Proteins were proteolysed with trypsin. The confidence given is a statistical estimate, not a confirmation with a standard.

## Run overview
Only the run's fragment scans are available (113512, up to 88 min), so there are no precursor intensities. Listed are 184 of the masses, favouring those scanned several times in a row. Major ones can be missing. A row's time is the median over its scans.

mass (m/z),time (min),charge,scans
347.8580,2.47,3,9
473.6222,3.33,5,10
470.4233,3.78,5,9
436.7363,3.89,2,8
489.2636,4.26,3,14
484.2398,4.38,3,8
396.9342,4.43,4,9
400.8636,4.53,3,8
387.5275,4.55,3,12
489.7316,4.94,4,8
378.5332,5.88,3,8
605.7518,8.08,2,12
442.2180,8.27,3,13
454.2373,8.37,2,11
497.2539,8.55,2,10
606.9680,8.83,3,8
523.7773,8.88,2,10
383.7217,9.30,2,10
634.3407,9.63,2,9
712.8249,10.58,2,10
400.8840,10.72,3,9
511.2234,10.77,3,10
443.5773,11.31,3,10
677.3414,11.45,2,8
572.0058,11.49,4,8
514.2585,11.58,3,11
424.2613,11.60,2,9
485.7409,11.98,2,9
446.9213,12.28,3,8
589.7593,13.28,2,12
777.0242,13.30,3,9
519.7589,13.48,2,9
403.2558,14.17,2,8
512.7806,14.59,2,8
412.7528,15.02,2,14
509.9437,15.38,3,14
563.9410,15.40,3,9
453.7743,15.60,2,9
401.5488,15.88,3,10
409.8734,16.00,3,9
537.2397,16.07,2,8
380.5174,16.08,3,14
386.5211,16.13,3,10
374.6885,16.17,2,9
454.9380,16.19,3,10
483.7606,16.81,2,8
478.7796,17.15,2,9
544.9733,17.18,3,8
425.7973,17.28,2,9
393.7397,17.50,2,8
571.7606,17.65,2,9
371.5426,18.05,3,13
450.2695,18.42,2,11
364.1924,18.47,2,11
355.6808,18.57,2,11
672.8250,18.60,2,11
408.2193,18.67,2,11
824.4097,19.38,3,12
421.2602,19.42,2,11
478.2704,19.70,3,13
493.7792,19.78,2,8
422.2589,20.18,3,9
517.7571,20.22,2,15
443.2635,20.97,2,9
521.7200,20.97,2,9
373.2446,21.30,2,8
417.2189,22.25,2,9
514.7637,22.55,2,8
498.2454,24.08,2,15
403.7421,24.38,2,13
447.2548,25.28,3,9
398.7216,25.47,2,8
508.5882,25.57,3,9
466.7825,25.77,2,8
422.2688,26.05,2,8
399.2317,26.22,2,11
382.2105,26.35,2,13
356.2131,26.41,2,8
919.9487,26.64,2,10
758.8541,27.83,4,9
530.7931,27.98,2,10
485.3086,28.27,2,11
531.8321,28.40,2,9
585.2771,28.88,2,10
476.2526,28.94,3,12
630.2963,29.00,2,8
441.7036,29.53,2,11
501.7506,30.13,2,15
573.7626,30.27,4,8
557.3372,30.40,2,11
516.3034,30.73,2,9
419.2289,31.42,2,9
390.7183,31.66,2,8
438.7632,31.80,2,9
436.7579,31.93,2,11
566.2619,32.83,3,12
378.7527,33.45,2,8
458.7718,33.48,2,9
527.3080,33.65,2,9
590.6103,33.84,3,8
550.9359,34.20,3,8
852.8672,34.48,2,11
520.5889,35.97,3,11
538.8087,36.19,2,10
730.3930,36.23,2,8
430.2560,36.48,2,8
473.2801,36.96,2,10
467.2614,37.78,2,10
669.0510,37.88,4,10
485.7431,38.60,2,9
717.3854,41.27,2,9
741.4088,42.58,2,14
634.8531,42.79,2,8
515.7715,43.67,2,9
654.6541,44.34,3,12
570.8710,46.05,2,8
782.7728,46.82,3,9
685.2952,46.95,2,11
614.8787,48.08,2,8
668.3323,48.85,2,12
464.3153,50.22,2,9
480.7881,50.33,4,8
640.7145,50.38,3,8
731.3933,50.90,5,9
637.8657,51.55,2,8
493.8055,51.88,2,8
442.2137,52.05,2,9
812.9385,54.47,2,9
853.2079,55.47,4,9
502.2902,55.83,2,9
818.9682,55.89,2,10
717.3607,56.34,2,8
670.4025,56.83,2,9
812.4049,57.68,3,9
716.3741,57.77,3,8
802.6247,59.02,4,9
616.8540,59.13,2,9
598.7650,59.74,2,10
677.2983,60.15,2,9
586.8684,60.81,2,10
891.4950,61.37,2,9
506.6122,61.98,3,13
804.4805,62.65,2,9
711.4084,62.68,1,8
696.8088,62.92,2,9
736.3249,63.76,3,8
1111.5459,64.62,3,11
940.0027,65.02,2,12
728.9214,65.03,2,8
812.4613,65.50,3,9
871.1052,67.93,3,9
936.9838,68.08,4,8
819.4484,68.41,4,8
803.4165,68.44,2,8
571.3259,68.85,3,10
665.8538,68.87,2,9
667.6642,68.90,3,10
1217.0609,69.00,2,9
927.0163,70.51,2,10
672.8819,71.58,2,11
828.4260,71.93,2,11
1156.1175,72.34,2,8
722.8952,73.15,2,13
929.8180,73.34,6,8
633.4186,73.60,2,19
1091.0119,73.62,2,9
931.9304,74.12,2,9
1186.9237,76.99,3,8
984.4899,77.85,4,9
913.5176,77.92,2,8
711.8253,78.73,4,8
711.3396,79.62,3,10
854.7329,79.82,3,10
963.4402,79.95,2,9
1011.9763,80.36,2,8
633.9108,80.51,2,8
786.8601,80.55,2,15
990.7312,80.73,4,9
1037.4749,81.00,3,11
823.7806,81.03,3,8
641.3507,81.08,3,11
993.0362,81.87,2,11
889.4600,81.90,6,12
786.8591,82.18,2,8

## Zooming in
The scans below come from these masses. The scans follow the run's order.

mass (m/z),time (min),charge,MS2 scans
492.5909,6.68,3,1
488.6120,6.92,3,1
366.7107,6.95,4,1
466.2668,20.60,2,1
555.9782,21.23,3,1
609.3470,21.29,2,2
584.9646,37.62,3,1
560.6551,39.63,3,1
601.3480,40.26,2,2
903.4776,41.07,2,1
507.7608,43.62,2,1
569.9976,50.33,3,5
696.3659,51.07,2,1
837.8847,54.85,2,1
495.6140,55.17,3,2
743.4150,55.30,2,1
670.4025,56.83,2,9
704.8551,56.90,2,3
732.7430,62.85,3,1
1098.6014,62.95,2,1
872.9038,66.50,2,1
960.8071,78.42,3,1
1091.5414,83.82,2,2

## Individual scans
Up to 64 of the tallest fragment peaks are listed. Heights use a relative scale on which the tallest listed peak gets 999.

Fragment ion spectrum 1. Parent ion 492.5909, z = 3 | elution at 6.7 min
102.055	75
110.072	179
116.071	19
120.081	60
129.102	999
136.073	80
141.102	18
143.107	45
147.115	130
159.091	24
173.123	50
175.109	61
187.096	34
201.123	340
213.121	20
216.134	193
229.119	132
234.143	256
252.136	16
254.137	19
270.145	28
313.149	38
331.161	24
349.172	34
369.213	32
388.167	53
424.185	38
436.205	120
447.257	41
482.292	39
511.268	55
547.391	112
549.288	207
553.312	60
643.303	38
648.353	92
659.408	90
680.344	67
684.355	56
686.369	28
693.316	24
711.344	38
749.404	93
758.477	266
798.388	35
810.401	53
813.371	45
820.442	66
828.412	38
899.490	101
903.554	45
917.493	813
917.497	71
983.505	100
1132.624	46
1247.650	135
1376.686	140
Top hit: VEDSKPATVLSDSK
Conf.: firm
Peak annotations:
m/z 102.055: imm. E
m/z 129.102: y1-H2O
m/z 147.115: y1
m/z 201.123: a2
m/z 216.134: y2-H2O
m/z 229.119: b2
m/z 234.143: y2
m/z 252.136: PAT-H2O internal
m/z 270.145: PAT internal
m/z 331.161: y3-H2O
m/z 349.172: y3
m/z 369.213: PATV internal
m/z 436.205: y4
m/z 549.288: y5
m/z 648.353: y6
m/z 680.344: y13-NH3++
m/z 749.404: y7
m/z 810.401: b8-H2O
m/z 820.442: y8
m/z 828.412: b8
m/z 899.490: y9-H2O
m/z 917.493: y9
m/z 1132.624: y11
m/z 1247.650: y12
m/z 1376.686: y13

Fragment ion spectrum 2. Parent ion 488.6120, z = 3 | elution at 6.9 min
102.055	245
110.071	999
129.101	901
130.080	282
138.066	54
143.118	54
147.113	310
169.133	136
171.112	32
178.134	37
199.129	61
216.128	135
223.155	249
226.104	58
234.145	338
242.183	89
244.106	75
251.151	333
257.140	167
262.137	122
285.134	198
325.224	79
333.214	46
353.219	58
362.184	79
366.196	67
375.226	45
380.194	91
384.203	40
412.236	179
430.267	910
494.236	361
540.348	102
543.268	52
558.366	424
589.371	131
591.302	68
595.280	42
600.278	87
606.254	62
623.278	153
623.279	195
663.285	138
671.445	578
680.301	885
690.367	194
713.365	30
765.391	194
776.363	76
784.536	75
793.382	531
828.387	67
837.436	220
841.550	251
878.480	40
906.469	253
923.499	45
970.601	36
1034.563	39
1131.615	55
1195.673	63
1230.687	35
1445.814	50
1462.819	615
Top hit: HLENEGIIKPVSK
Conf.: firm
Peak annotations:
m/z 102.055: imm. E
m/z 110.071: imm. H
m/z 129.101: y1-H2O
m/z 143.118: GI-CO internal
m/z 147.113: y1
m/z 171.112: GI internal
m/z 223.155: a2
m/z 234.145: y2
m/z 251.151: b2
m/z 325.224: KPV internal
m/z 333.214: y3
m/z 362.184: b3-H2O
m/z 380.194: b3
m/z 430.267: y4
m/z 494.236: b4
m/z 540.348: y5-H2O
m/z 558.366: y5
m/z 595.280: a5
m/z 606.254: b5-NH3
m/z 623.278: b5
m/z 671.445: y6
m/z 680.301: b6
m/z 765.391: a7
m/z 776.363: b7-NH3
m/z 784.536: y7
m/z 793.382: b7
m/z 841.550: y8
m/z 878.480: a8
m/z 906.469: b8
m/z 970.601: y9
m/z 1034.563: b9
m/z 1131.615: b10
m/z 1195.673: y11-H2O
m/z 1230.687: b11
Likely interfering peptide: HFVSELDK (2+), giving b2 285.134, y3 375.226, b3 384.203, y5 591.302, b5 600.278, y6 690.367, b6 713.365, b7 828.387, y7 837.436

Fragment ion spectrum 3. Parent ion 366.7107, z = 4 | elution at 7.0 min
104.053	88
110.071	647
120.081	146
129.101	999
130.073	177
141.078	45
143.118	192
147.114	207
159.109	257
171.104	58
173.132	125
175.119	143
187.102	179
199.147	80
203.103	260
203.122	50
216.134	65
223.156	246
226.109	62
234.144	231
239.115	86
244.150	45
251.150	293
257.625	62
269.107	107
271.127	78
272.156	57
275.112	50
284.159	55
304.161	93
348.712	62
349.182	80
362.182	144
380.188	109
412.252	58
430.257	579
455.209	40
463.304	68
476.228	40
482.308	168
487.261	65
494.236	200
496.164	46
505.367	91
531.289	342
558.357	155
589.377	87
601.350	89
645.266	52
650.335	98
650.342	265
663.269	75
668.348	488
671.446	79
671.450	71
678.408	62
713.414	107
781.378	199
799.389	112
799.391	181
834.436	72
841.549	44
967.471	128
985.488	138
Same neutral mass as scan 2, in a different charge state and at about the same time. Recurring here: that scan's b2, b3, b4, y1, y2, y5, y6 and y8.
Top hit: HLENEGIIKPVSK
Conf.: firm
Peak annotations:
m/z 110.071: imm. H
m/z 129.101: y1-H2O
m/z 147.114: y1
m/z 216.134: y2-H2O
m/z 223.156: a2
m/z 234.144: y2
m/z 251.150: b2
m/z 284.159: PVS internal
m/z 362.182: b3-H2O
m/z 380.188: b3
m/z 412.252: y4-H2O
m/z 476.228: b4-H2O
m/z 494.236: b4
m/z 558.357: y5
m/z 663.269: b6-NH3
m/z 671.446: y6
m/z 841.549: y8

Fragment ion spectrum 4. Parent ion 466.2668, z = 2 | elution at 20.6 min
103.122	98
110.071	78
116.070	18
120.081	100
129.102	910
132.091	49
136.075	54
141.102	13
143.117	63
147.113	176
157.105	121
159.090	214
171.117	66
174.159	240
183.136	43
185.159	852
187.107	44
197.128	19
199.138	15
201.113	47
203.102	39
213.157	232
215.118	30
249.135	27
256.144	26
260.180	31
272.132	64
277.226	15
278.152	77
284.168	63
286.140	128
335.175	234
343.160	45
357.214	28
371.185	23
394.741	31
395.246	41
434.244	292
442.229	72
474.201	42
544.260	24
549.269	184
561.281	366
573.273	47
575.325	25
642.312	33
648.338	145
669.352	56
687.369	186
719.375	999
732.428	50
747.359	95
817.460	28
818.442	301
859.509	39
Top hit: IVAVDVGMK
Conf.: firm
Peak annotations:
m/z 129.102: y1-H2O
m/z 147.113: y1
m/z 213.157: b2
m/z 278.152: y2
m/z 286.140: AVD internal
m/z 335.175: y3
m/z 434.244: y4
m/z 549.269: y5
m/z 648.338: y6
m/z 719.375: y7
m/z 818.442: y8

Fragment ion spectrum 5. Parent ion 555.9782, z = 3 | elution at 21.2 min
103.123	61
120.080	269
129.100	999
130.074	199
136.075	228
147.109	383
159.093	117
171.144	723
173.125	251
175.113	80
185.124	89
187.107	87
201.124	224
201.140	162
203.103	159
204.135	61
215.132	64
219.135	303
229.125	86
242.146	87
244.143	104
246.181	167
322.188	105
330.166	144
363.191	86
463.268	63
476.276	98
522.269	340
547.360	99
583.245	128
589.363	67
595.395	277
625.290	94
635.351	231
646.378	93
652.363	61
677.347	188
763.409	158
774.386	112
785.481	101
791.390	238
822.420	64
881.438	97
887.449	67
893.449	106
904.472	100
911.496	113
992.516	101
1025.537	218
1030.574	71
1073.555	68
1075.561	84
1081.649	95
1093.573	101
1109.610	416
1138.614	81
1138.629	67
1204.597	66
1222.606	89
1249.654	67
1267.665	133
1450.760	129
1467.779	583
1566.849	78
Top hit: VVSLEINHQAVTEVK
Conf.: firm
Peak annotations:
m/z 246.181: y2
m/z 476.276: y4
m/z 646.378: y6
m/z 911.496: y8
m/z 1025.537: y9
m/z 1138.614: y10
m/z 1249.654: y11-H2O
m/z 1267.665: y11
m/z 1450.760: y13-NH3
m/z 1467.779: y13
m/z 1566.849: y14

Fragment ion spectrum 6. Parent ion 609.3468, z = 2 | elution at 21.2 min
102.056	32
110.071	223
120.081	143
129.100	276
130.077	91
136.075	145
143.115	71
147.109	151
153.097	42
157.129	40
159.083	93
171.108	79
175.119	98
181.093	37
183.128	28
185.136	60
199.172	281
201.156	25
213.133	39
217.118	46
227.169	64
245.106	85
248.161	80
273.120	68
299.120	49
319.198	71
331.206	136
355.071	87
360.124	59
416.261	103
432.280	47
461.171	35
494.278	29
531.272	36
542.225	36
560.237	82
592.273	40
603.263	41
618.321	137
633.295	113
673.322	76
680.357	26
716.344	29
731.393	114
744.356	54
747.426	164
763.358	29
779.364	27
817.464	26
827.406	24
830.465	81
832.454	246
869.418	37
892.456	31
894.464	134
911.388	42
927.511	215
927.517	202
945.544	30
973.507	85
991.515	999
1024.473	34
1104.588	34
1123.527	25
Top hit: ILPM(ox)DTVIATK
Conf.: firm
Peak annotations:
m/z 248.161: y2
m/z 319.198: y3
m/z 360.124: PM(ox)D internal
m/z 432.280: y4
m/z 461.171: PM(ox)DT internal
m/z 560.237: PM(ox)DTV internal
m/z 673.322: PM(ox)DTVI internal
m/z 747.426: y7
m/z 830.465: y8-CH4SO
m/z 894.464: y8
m/z 927.517: y9-CH4SO
m/z 973.507: y9-H2O
m/z 991.515: y9
m/z 1104.588: y10

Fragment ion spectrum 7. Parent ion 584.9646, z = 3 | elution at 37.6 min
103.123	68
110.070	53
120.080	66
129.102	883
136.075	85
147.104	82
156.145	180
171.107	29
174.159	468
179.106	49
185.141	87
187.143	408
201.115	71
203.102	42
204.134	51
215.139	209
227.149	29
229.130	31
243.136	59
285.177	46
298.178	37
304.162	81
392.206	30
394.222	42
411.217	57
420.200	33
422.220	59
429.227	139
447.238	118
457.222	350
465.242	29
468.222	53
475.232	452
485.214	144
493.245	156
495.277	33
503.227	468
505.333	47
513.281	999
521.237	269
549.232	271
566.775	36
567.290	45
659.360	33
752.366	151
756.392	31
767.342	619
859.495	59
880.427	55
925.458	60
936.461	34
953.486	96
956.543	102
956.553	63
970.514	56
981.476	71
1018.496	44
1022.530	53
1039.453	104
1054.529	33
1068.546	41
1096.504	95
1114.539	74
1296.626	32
Top hit: TLLESLDTIPNHDER
Conf.: fair
Peak annotations:
m/z 110.070: imm. H
m/z 187.143: a2
m/z 215.139: b2
m/z 304.162: y2
m/z 767.342: y6
m/z 880.427: y7
m/z 981.476: y8
m/z 1096.504: y9
m/z 1296.626: y11

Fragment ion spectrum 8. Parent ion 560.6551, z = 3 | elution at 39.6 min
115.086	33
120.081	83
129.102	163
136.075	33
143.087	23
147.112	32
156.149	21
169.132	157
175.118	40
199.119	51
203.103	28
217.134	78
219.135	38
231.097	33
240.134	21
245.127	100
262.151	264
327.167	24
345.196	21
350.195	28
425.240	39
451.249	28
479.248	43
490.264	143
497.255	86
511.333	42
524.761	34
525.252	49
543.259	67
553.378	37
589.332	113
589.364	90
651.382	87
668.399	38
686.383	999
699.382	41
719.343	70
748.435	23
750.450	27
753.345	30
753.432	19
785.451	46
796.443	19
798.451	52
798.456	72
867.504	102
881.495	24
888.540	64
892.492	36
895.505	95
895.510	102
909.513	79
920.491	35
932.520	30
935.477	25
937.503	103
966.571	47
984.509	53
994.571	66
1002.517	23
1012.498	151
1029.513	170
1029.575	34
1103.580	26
Top hit: PTQKPVPFVPVLDSR
Conf.: firm
Peak annotations:
m/z 120.081: imm. F
m/z 175.118: y1
m/z 245.127: y2-NH3
m/z 262.151: y2
m/z 327.167: b3
m/z 425.240: PVLD internal
m/z 490.264: y4
m/z 589.332: y5
m/z 651.382: b6
m/z 668.399: y12-H2O++
m/z 686.383: y6
m/z 748.435: b7
m/z 785.451: y7
m/z 867.504: a8
m/z 895.505: b8
m/z 932.520: y8
m/z 966.571: a9
m/z 994.571: b9
m/z 1029.575: y9

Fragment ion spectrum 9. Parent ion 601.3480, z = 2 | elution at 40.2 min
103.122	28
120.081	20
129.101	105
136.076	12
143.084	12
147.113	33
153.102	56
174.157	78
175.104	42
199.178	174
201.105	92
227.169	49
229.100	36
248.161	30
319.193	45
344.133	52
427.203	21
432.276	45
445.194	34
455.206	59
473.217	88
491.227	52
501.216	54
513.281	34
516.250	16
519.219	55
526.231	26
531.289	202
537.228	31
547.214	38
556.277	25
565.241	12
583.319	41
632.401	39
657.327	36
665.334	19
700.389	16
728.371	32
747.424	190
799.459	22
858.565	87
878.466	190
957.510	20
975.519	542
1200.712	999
Against scan 6, this peptide measures about 16.00 Da lighter. Recurring here: scan 6's y2, y3 and y7. Moved by the same mass: that scan's y8 to 878.466, y9 to 975.519.
Top hit: ILPMDTVIATK
Conf.: firm
Peak annotations:
m/z 129.101: y1-H2O
m/z 147.113: y1
m/z 199.178: a2
m/z 248.161: y2
m/z 319.193: y3
m/z 632.401: y6
m/z 657.327: PMDTVI internal
m/z 747.424: y7
m/z 878.466: y8
m/z 957.510: y9-H2O
m/z 975.519: y9

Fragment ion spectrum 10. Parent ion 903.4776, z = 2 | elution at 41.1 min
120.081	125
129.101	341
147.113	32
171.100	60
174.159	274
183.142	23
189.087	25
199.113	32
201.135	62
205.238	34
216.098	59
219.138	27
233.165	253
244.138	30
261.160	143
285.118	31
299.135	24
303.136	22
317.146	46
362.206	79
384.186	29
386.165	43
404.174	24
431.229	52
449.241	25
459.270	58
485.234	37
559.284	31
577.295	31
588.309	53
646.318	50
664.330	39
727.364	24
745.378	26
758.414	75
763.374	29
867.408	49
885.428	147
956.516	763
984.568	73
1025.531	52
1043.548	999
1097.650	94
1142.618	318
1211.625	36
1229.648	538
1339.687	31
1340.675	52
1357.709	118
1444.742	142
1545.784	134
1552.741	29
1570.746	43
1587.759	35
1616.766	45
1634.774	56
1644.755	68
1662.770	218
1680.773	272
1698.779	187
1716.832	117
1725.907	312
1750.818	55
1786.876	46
Top hit: FITSQSVSPTGLENIGR
Conf.: firm
Peak annotations:
m/z 120.081: imm. F
m/z 189.087: TS internal
m/z 216.098: SQ internal
m/z 233.165: a2
m/z 261.160: b2
m/z 299.135: TSQ-H2O internal
m/z 317.146: TSQ internal
m/z 362.206: b3
m/z 431.229: b4-H2O
m/z 449.241: b4
m/z 459.270: y4
m/z 559.284: b5-H2O
m/z 577.295: b5
m/z 588.309: y5
m/z 646.318: b6-H2O
m/z 664.330: b6
m/z 758.414: y7
m/z 956.516: y9
m/z 1025.531: y10-H2O
m/z 1043.548: y10
m/z 1142.618: y11
m/z 1211.625: y12-H2O
m/z 1229.648: y12
m/z 1339.687: y13-H2O
m/z 1340.675: y13-NH3
m/z 1357.709: y13
m/z 1444.742: y14
m/z 1545.784: y15

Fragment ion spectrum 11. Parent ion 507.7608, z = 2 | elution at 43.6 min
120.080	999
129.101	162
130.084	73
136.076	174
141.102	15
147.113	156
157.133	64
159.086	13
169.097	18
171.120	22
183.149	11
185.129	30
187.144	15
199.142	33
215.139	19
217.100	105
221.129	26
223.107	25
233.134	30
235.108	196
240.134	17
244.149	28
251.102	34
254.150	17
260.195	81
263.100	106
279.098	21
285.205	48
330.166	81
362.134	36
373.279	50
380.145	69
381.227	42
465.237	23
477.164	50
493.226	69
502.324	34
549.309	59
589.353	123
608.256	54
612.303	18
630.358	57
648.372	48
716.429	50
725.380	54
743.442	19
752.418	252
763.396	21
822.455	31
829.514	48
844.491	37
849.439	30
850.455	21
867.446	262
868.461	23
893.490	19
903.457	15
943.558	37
Top hit: FDYSELIK
Conf.: firm
Peak annotations:
m/z 120.080: imm. F
m/z 129.101: y1-H2O
m/z 130.084: y1-NH3
m/z 136.076: imm. Y
m/z 147.113: y1
m/z 223.107: YS-CO internal
m/z 235.108: a2
m/z 251.102: YS internal
m/z 260.195: y2
m/z 263.100: b2
m/z 279.098: DY internal
m/z 330.166: SEL internal
m/z 362.134: YSE-H2O internal
m/z 373.279: y3
m/z 380.145: YSE internal
m/z 493.226: YSEL internal
m/z 502.324: y4
m/z 589.353: y5
m/z 752.418: y6
m/z 849.439: y7-H2O
m/z 867.446: y7

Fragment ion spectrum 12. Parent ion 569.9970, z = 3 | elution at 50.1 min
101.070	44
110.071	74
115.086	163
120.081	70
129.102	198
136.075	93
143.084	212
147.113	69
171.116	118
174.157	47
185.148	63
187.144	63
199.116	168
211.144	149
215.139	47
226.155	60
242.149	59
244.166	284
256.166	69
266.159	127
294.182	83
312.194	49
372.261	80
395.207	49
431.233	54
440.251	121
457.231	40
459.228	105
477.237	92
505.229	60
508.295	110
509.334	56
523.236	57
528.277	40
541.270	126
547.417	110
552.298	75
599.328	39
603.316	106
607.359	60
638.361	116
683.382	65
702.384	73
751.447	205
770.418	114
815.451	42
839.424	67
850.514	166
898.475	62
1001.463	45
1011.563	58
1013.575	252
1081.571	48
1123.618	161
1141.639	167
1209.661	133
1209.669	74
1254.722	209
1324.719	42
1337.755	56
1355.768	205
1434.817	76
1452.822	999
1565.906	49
Top hit: AALPTIQYVLEHKPK
Conf.: firm
Peak annotations:
m/z 101.070: imm. Q
m/z 110.071: imm. H
m/z 115.086: a2
m/z 129.102: y1-H2O
m/z 136.075: imm. Y
m/z 143.084: b2
m/z 147.113: y1
m/z 187.144: TI-CO internal
m/z 211.144: LP internal
m/z 215.139: TI internal
m/z 226.155: y2-H2O
m/z 242.149: IQ internal
m/z 244.166: y2
m/z 256.166: b3
m/z 266.159: HK internal
m/z 294.182: LPT-H2O internal
m/z 312.194: LPT internal
m/z 372.261: y3
m/z 395.207: EHK internal
m/z 440.251: PTIQ internal
m/z 603.316: PTIQY internal
m/z 638.361: y5
m/z 702.384: PTIQYV internal
m/z 751.447: y6
m/z 850.514: y7
m/z 1013.575: y8
m/z 1123.618: y9-H2O
m/z 1141.639: y9
m/z 1254.722: y10
m/z 1337.755: y11-H2O
m/z 1355.768: y11
m/z 1434.817: y12-H2O
m/z 1452.822: y12
m/z 1565.906: y13

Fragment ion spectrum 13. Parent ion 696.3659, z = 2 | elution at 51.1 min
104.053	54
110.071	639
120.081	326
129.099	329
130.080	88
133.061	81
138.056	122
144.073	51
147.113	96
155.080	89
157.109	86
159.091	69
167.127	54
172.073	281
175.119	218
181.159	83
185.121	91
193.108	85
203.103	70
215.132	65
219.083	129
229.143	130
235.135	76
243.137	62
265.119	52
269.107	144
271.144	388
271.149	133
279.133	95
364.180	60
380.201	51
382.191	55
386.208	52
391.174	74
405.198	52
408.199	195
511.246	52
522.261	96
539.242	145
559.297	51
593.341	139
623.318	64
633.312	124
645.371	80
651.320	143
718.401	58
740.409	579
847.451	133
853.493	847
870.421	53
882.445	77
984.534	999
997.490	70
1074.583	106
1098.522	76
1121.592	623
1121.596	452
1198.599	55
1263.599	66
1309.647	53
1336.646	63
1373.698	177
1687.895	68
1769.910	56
Top hit: NGVHMIFASFIR
Conf.: firm
Peak annotations:
m/z 104.053: imm. M
m/z 110.071: imm. H
m/z 120.081: imm. F
m/z 157.109: y1-H2O
m/z 172.073: b2
m/z 175.119: y1
m/z 269.107: HM internal
m/z 380.201: a4
m/z 382.191: HMI internal
m/z 391.174: b4-NH3
m/z 408.199: b4
m/z 511.246: a5
m/z 539.242: b5
m/z 593.341: y5
m/z 740.409: y6
m/z 853.493: y7
m/z 984.534: y8
m/z 1121.592: y9

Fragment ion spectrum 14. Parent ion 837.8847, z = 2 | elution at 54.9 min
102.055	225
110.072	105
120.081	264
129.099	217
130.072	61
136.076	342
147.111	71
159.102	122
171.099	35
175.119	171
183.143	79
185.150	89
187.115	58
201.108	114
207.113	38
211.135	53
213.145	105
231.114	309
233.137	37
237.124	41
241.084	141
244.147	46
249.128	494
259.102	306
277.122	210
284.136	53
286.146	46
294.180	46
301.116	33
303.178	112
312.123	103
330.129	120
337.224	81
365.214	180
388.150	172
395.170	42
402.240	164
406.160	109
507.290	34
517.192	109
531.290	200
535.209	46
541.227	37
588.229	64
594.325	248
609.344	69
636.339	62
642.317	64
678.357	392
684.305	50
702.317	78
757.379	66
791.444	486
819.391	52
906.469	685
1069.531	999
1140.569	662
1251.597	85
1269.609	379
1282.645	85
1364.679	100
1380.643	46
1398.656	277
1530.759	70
Top hit: EFEEAYDLFEVQR
Conf.: firm
Peak annotations:
m/z 102.055: a1
m/z 120.081: imm. F
m/z 136.076: imm. Y
m/z 175.119: y1
m/z 277.122: b2
m/z 303.178: y2
m/z 330.129: EEA internal
m/z 388.150: b3-H2O
m/z 402.240: y3
m/z 406.160: b3
m/z 517.192: b4-H2O
m/z 531.290: y4
m/z 535.209: b4
m/z 588.229: b5-H2O
m/z 678.357: y5
m/z 791.444: y6
m/z 906.469: y7
m/z 1069.531: y8
m/z 1140.569: y9
m/z 1251.597: y10-H2O
m/z 1269.609: y10
m/z 1380.643: y11-H2O
m/z 1398.656: y11

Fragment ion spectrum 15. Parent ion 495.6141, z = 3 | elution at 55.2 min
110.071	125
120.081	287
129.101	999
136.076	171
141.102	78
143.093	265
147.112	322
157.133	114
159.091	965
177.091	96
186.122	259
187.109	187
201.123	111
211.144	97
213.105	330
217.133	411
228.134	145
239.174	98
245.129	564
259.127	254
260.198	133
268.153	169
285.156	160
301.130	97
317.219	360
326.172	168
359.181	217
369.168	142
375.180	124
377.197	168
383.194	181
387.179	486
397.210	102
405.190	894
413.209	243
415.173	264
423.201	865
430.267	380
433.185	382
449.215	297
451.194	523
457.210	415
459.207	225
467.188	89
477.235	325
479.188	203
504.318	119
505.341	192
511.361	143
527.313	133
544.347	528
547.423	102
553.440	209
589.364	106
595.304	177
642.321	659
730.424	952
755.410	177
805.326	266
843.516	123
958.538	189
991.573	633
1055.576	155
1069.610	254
Top hit: GKPFPDIWNLGLK
Conf.: firm
Peak annotations:
m/z 120.081: imm. F
m/z 129.101: y1-H2O
m/z 147.112: y1
m/z 159.091: imm. W
m/z 186.122: b2
m/z 260.198: y2
m/z 285.156: NLG internal
m/z 317.219: y3
m/z 326.172: PDI internal
m/z 457.210: PFPD internal
m/z 527.313: y5-NH3
m/z 544.347: y5
m/z 642.321: b6
m/z 730.424: y6
m/z 755.410: b7
m/z 843.516: y7
m/z 958.538: y8
m/z 1055.576: y9

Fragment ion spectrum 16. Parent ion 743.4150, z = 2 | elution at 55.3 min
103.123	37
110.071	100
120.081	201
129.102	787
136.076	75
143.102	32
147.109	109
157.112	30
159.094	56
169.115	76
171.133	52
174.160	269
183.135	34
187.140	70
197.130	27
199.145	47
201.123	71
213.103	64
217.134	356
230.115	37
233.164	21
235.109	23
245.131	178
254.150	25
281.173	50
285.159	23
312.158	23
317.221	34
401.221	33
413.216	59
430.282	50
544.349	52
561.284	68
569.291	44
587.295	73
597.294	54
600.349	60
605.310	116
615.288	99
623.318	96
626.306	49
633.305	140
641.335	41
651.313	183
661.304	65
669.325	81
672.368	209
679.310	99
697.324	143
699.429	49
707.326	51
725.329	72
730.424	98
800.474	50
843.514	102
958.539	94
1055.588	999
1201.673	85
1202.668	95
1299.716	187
Top hit: GKPFPDIWNLGLK as its M+1 isotope
Conf.: firm
Peak annotations:
m/z 120.081: imm. F
m/z 129.102: y1-H2O
m/z 159.094: imm. W
m/z 285.159: NLG internal
m/z 317.221: y3
m/z 413.216: b4-NH3
m/z 544.349: y5
m/z 730.424: y6
m/z 843.514: y7
m/z 958.539: y8
m/z 1055.588: y9
m/z 1202.668: y10
m/z 1299.716: y11

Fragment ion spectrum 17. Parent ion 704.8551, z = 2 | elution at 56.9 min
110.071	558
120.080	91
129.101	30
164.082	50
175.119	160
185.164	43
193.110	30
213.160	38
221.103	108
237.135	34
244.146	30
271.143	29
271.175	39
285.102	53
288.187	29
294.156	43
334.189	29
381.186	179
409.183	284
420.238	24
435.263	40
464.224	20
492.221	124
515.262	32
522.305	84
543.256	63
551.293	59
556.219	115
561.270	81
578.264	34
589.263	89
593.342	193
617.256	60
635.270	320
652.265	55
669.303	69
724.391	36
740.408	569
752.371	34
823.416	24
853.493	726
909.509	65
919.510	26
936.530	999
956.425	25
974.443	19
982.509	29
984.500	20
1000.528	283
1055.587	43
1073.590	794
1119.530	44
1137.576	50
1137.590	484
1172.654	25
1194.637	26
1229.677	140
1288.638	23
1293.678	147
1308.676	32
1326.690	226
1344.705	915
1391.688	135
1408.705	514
Relative to scan 13, this peptide measures about 16.98 Da heavier. The peaks in common include scan 13's y1, y5, y6 and y7. Shifted by that mass: that scan's b5 to 556.219.
Top hit: N(deam)GVHM(ox)IFASFIR
Conf.: firm
Peak annotations:
m/z 110.071: imm. H
m/z 120.080: imm. F
m/z 175.119: y1
m/z 237.135: VH internal
m/z 271.175: y2-NH3
m/z 285.102: HM(ox) internal
m/z 294.156: GVH internal
m/z 381.186: a4
m/z 409.183: b4
m/z 492.221: b5-CH4SO
m/z 522.305: y4
m/z 556.219: b5
m/z 593.342: y5
m/z 669.303: b6
m/z 740.408: y6
m/z 752.371: b7-CH4SO
m/z 823.416: b8-CH4SO
m/z 853.493: y7
m/z 936.530: y8-CH4SO
m/z 956.425: b9-H2O
m/z 974.443: b9
m/z 982.509: y8-H2O
m/z 1000.528: y8
m/z 1073.590: y9-CH4SO
m/z 1137.590: y9
m/z 1172.654: y10-CH4SO
m/z 1229.677: y11-CH4SO
m/z 1293.678: y11
m/z 1408.705: precursor

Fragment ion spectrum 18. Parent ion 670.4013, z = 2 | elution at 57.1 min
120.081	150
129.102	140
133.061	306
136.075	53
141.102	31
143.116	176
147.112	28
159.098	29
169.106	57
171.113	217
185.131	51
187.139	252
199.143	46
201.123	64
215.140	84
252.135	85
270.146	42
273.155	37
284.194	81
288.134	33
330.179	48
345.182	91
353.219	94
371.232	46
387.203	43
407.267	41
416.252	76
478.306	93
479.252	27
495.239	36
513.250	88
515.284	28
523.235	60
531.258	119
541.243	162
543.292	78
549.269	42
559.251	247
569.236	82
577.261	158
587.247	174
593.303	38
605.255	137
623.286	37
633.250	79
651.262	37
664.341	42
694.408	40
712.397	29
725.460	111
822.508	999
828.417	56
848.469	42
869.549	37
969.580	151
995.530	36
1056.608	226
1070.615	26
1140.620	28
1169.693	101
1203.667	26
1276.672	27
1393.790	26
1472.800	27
Top hit: AVLSFPPLVAPTK
Conf.: firm
Peak annotations:
m/z 120.081: imm. F
m/z 129.102: y1-H2O
m/z 143.116: a2
m/z 147.112: y1
m/z 171.113: b2
m/z 201.123: LS internal
m/z 252.135: APT-H2O internal
m/z 270.146: APT internal
m/z 284.194: b3
m/z 353.219: b4-H2O
m/z 371.232: b4
m/z 407.267: PPLV internal
m/z 416.252: y4
m/z 478.306: PPLVA internal
m/z 712.397: b7
m/z 725.460: y7
m/z 822.508: y8
m/z 969.580: y9
m/z 1056.608: y10
m/z 1169.693: y11

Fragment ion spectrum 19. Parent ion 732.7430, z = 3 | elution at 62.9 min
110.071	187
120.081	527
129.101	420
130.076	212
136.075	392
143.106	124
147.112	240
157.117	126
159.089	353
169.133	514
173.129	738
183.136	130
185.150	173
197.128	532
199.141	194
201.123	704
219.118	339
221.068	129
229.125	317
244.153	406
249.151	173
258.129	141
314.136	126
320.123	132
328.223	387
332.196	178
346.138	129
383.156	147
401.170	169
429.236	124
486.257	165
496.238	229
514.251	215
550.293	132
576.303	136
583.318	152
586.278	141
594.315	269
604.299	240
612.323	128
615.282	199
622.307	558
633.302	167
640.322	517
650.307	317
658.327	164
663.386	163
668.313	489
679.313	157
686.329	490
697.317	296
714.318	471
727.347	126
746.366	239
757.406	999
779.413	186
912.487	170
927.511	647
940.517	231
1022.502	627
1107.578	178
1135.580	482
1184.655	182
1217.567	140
Top hit: TVVEPVTWVGTVGIPTDSIPK as its M+1 isotope
Conf.: fair
Peak annotations:
m/z 129.101: y1-H2O
m/z 147.112: y1
m/z 159.089: imm. W
m/z 173.129: a2
m/z 201.123: b2
m/z 314.136: PTD internal
m/z 429.236: b4
m/z 514.251: PTDSI internal
m/z 757.406: y7
m/z 912.487: b8
m/z 927.511: y9
m/z 1184.655: y12

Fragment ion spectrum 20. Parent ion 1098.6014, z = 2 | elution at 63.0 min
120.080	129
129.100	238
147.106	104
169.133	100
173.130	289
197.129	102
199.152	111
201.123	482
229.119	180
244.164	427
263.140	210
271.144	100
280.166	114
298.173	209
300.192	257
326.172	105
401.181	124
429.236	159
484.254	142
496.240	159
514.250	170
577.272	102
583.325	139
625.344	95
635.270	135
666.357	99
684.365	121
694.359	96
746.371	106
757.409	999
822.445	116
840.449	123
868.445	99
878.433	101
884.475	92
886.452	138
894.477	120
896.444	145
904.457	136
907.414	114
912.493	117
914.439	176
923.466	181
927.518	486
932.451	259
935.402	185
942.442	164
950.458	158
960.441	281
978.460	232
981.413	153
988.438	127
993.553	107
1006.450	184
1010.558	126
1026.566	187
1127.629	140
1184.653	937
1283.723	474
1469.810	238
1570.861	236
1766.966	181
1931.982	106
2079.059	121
Top hit: TVVEPVTWVGTVGIPTDSIPK as its M+1 isotope
Conf.: firm
Peak annotations:
m/z 169.133: PV-CO internal
m/z 173.130: a2
m/z 197.129: PV internal
m/z 201.123: b2
m/z 229.119: VE internal
m/z 244.164: y2
m/z 300.192: b3
m/z 326.172: VEP internal
m/z 429.236: b4
m/z 484.254: PVTW internal
m/z 514.250: PTDSI internal
m/z 583.325: PVTWV internal
m/z 757.409: y7
m/z 894.477: b8-H2O
m/z 912.493: b8
m/z 927.518: y9
m/z 993.553: b9-H2O
m/z 1127.629: y11
m/z 1184.653: y12
m/z 1283.723: y13
m/z 1469.810: y14
m/z 1570.861: y15
m/z 1766.966: y17

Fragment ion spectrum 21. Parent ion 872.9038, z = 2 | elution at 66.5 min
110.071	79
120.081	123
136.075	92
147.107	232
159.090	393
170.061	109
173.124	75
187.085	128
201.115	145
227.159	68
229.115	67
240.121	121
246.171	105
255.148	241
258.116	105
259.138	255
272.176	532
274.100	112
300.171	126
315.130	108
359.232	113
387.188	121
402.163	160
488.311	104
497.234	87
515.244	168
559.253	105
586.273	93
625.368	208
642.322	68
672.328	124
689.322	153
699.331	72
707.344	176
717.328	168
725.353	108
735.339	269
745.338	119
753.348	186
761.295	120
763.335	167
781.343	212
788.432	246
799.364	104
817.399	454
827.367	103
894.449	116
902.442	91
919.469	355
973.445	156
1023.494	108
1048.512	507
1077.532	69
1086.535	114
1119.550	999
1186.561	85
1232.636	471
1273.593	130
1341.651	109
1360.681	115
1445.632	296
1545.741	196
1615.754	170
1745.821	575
Top hit: WLGDSYESFEWLGR
Conf.: good
Peak annotations:
m/z 120.081: imm. F
m/z 136.075: imm. Y
m/z 159.090: imm. W
m/z 272.176: a2
m/z 300.171: b2
m/z 559.253: b5
m/z 894.449: y7
m/z 1023.494: y8
m/z 1186.561: y9
m/z 1273.593: y10
m/z 1445.632: y12

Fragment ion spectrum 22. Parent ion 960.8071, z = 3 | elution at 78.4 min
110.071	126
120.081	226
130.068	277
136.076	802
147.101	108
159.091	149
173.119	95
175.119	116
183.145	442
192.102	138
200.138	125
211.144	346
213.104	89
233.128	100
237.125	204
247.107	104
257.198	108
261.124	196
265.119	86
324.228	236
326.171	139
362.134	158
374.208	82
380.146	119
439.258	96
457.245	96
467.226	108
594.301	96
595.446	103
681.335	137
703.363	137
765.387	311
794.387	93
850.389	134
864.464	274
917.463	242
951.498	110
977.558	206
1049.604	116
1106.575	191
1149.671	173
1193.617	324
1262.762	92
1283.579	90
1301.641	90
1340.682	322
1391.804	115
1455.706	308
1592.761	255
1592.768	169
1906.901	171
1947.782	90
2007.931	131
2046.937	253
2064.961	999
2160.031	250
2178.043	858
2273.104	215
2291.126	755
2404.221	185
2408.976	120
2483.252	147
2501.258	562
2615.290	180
Top hit: YTDPILLGTANEHDFSEIVNALYER
Conf.: firm
Peak annotations:
m/z 110.071: imm. H
m/z 120.081: imm. F
m/z 136.076: imm. Y
m/z 175.119: y1
m/z 211.144: PI internal
m/z 237.125: a2
m/z 247.107: b2-H2O
m/z 265.119: b2
m/z 324.228: PIL internal
m/z 326.171: y5++
m/z 362.134: b3-H2O
m/z 380.146: b3
m/z 467.226: y3
m/z 703.363: b6
m/z 765.387: y6
m/z 864.464: y7
m/z 977.558: y8
m/z 1106.575: y9
m/z 1193.617: y10
m/z 1340.682: y11
m/z 1455.706: y12
m/z 1592.768: y13
m/z 1906.901: y16
m/z 2007.931: y17
m/z 2046.937: y18-H2O
m/z 2064.961: y18
m/z 2160.031: y19-H2O
m/z 2178.043: y19
m/z 2273.104: y20-H2O
m/z 2291.126: y20
m/z 2404.221: y21
m/z 2483.252: y22-H2O
m/z 2501.258: y22

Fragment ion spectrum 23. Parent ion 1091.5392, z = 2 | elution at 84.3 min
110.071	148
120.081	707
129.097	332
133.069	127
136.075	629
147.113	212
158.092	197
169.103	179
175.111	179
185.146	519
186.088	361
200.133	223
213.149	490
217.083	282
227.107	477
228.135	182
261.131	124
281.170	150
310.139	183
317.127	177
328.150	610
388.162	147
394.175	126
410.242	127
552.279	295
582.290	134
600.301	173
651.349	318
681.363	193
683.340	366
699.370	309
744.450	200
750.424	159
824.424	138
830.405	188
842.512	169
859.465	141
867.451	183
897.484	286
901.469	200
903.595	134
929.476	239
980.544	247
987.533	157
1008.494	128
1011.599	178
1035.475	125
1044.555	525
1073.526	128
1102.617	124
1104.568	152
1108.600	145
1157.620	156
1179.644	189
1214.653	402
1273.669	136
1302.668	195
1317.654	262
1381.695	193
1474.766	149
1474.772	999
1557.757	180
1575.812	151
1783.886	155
Top hit: SEYPETPYGIFFVVGNSFK as its M+1 isotope
Conf.: good
Peak annotations:
m/z 120.081: imm. F
m/z 136.075: imm. Y
m/z 147.113: y1
m/z 217.083: b2
m/z 310.139: PET-H2O internal
m/z 328.150: PET internal
m/z 552.279: y5
m/z 651.349: y6
m/z 750.424: y7
m/z 897.484: y8
m/z 901.469: y16++
m/z 1044.555: y9
m/z 1157.620: y10
m/z 1214.653: y11
m/z 1474.772: y13
m/z 1575.812: y14
m/z 1783.886: y16-H2O

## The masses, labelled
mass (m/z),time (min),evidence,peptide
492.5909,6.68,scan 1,VEDSKPATVLSDSK
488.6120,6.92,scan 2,HLENEGIIKPVSK
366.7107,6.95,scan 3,HLENEGIIKPVSK
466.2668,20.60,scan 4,IVAVDVGMK
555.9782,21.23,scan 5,VVSLEINHQAVTEVK
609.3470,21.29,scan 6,ILPM(ox)DTVIATK
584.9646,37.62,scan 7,TLLESLDTIPNHDER (uncertain)
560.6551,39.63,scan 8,PTQKPVPFVPVLDSR
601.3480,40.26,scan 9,ILPMDTVIATK
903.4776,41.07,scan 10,FITSQSVSPTGLENIGR
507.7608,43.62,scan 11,FDYSELIK
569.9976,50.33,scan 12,AALPTIQYVLEHKPK
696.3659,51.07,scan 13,NGVHMIFASFIR
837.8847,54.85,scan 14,EFEEAYDLFEVQR
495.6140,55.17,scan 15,GKPFPDIWNLGLK
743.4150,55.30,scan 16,GKPFPDIWNLGLK as its M+1 isotope
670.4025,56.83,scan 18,AVLSFPPLVAPTK
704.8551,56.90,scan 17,N(deam)GVHM(ox)IFASFIR
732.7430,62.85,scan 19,TVVEPVTWVGTVGIPTDSIPK as its M+1 isotope (uncertain)
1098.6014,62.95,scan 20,TVVEPVTWVGTVGIPTDSIPK as its M+1 isotope
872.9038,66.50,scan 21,WLGDSYESFEWLGR
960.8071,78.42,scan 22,YTDPILLGTANEHDFSEIVNALYER
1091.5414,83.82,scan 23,SEYPETPYGIFFVVGNSFK as its M+1 isotope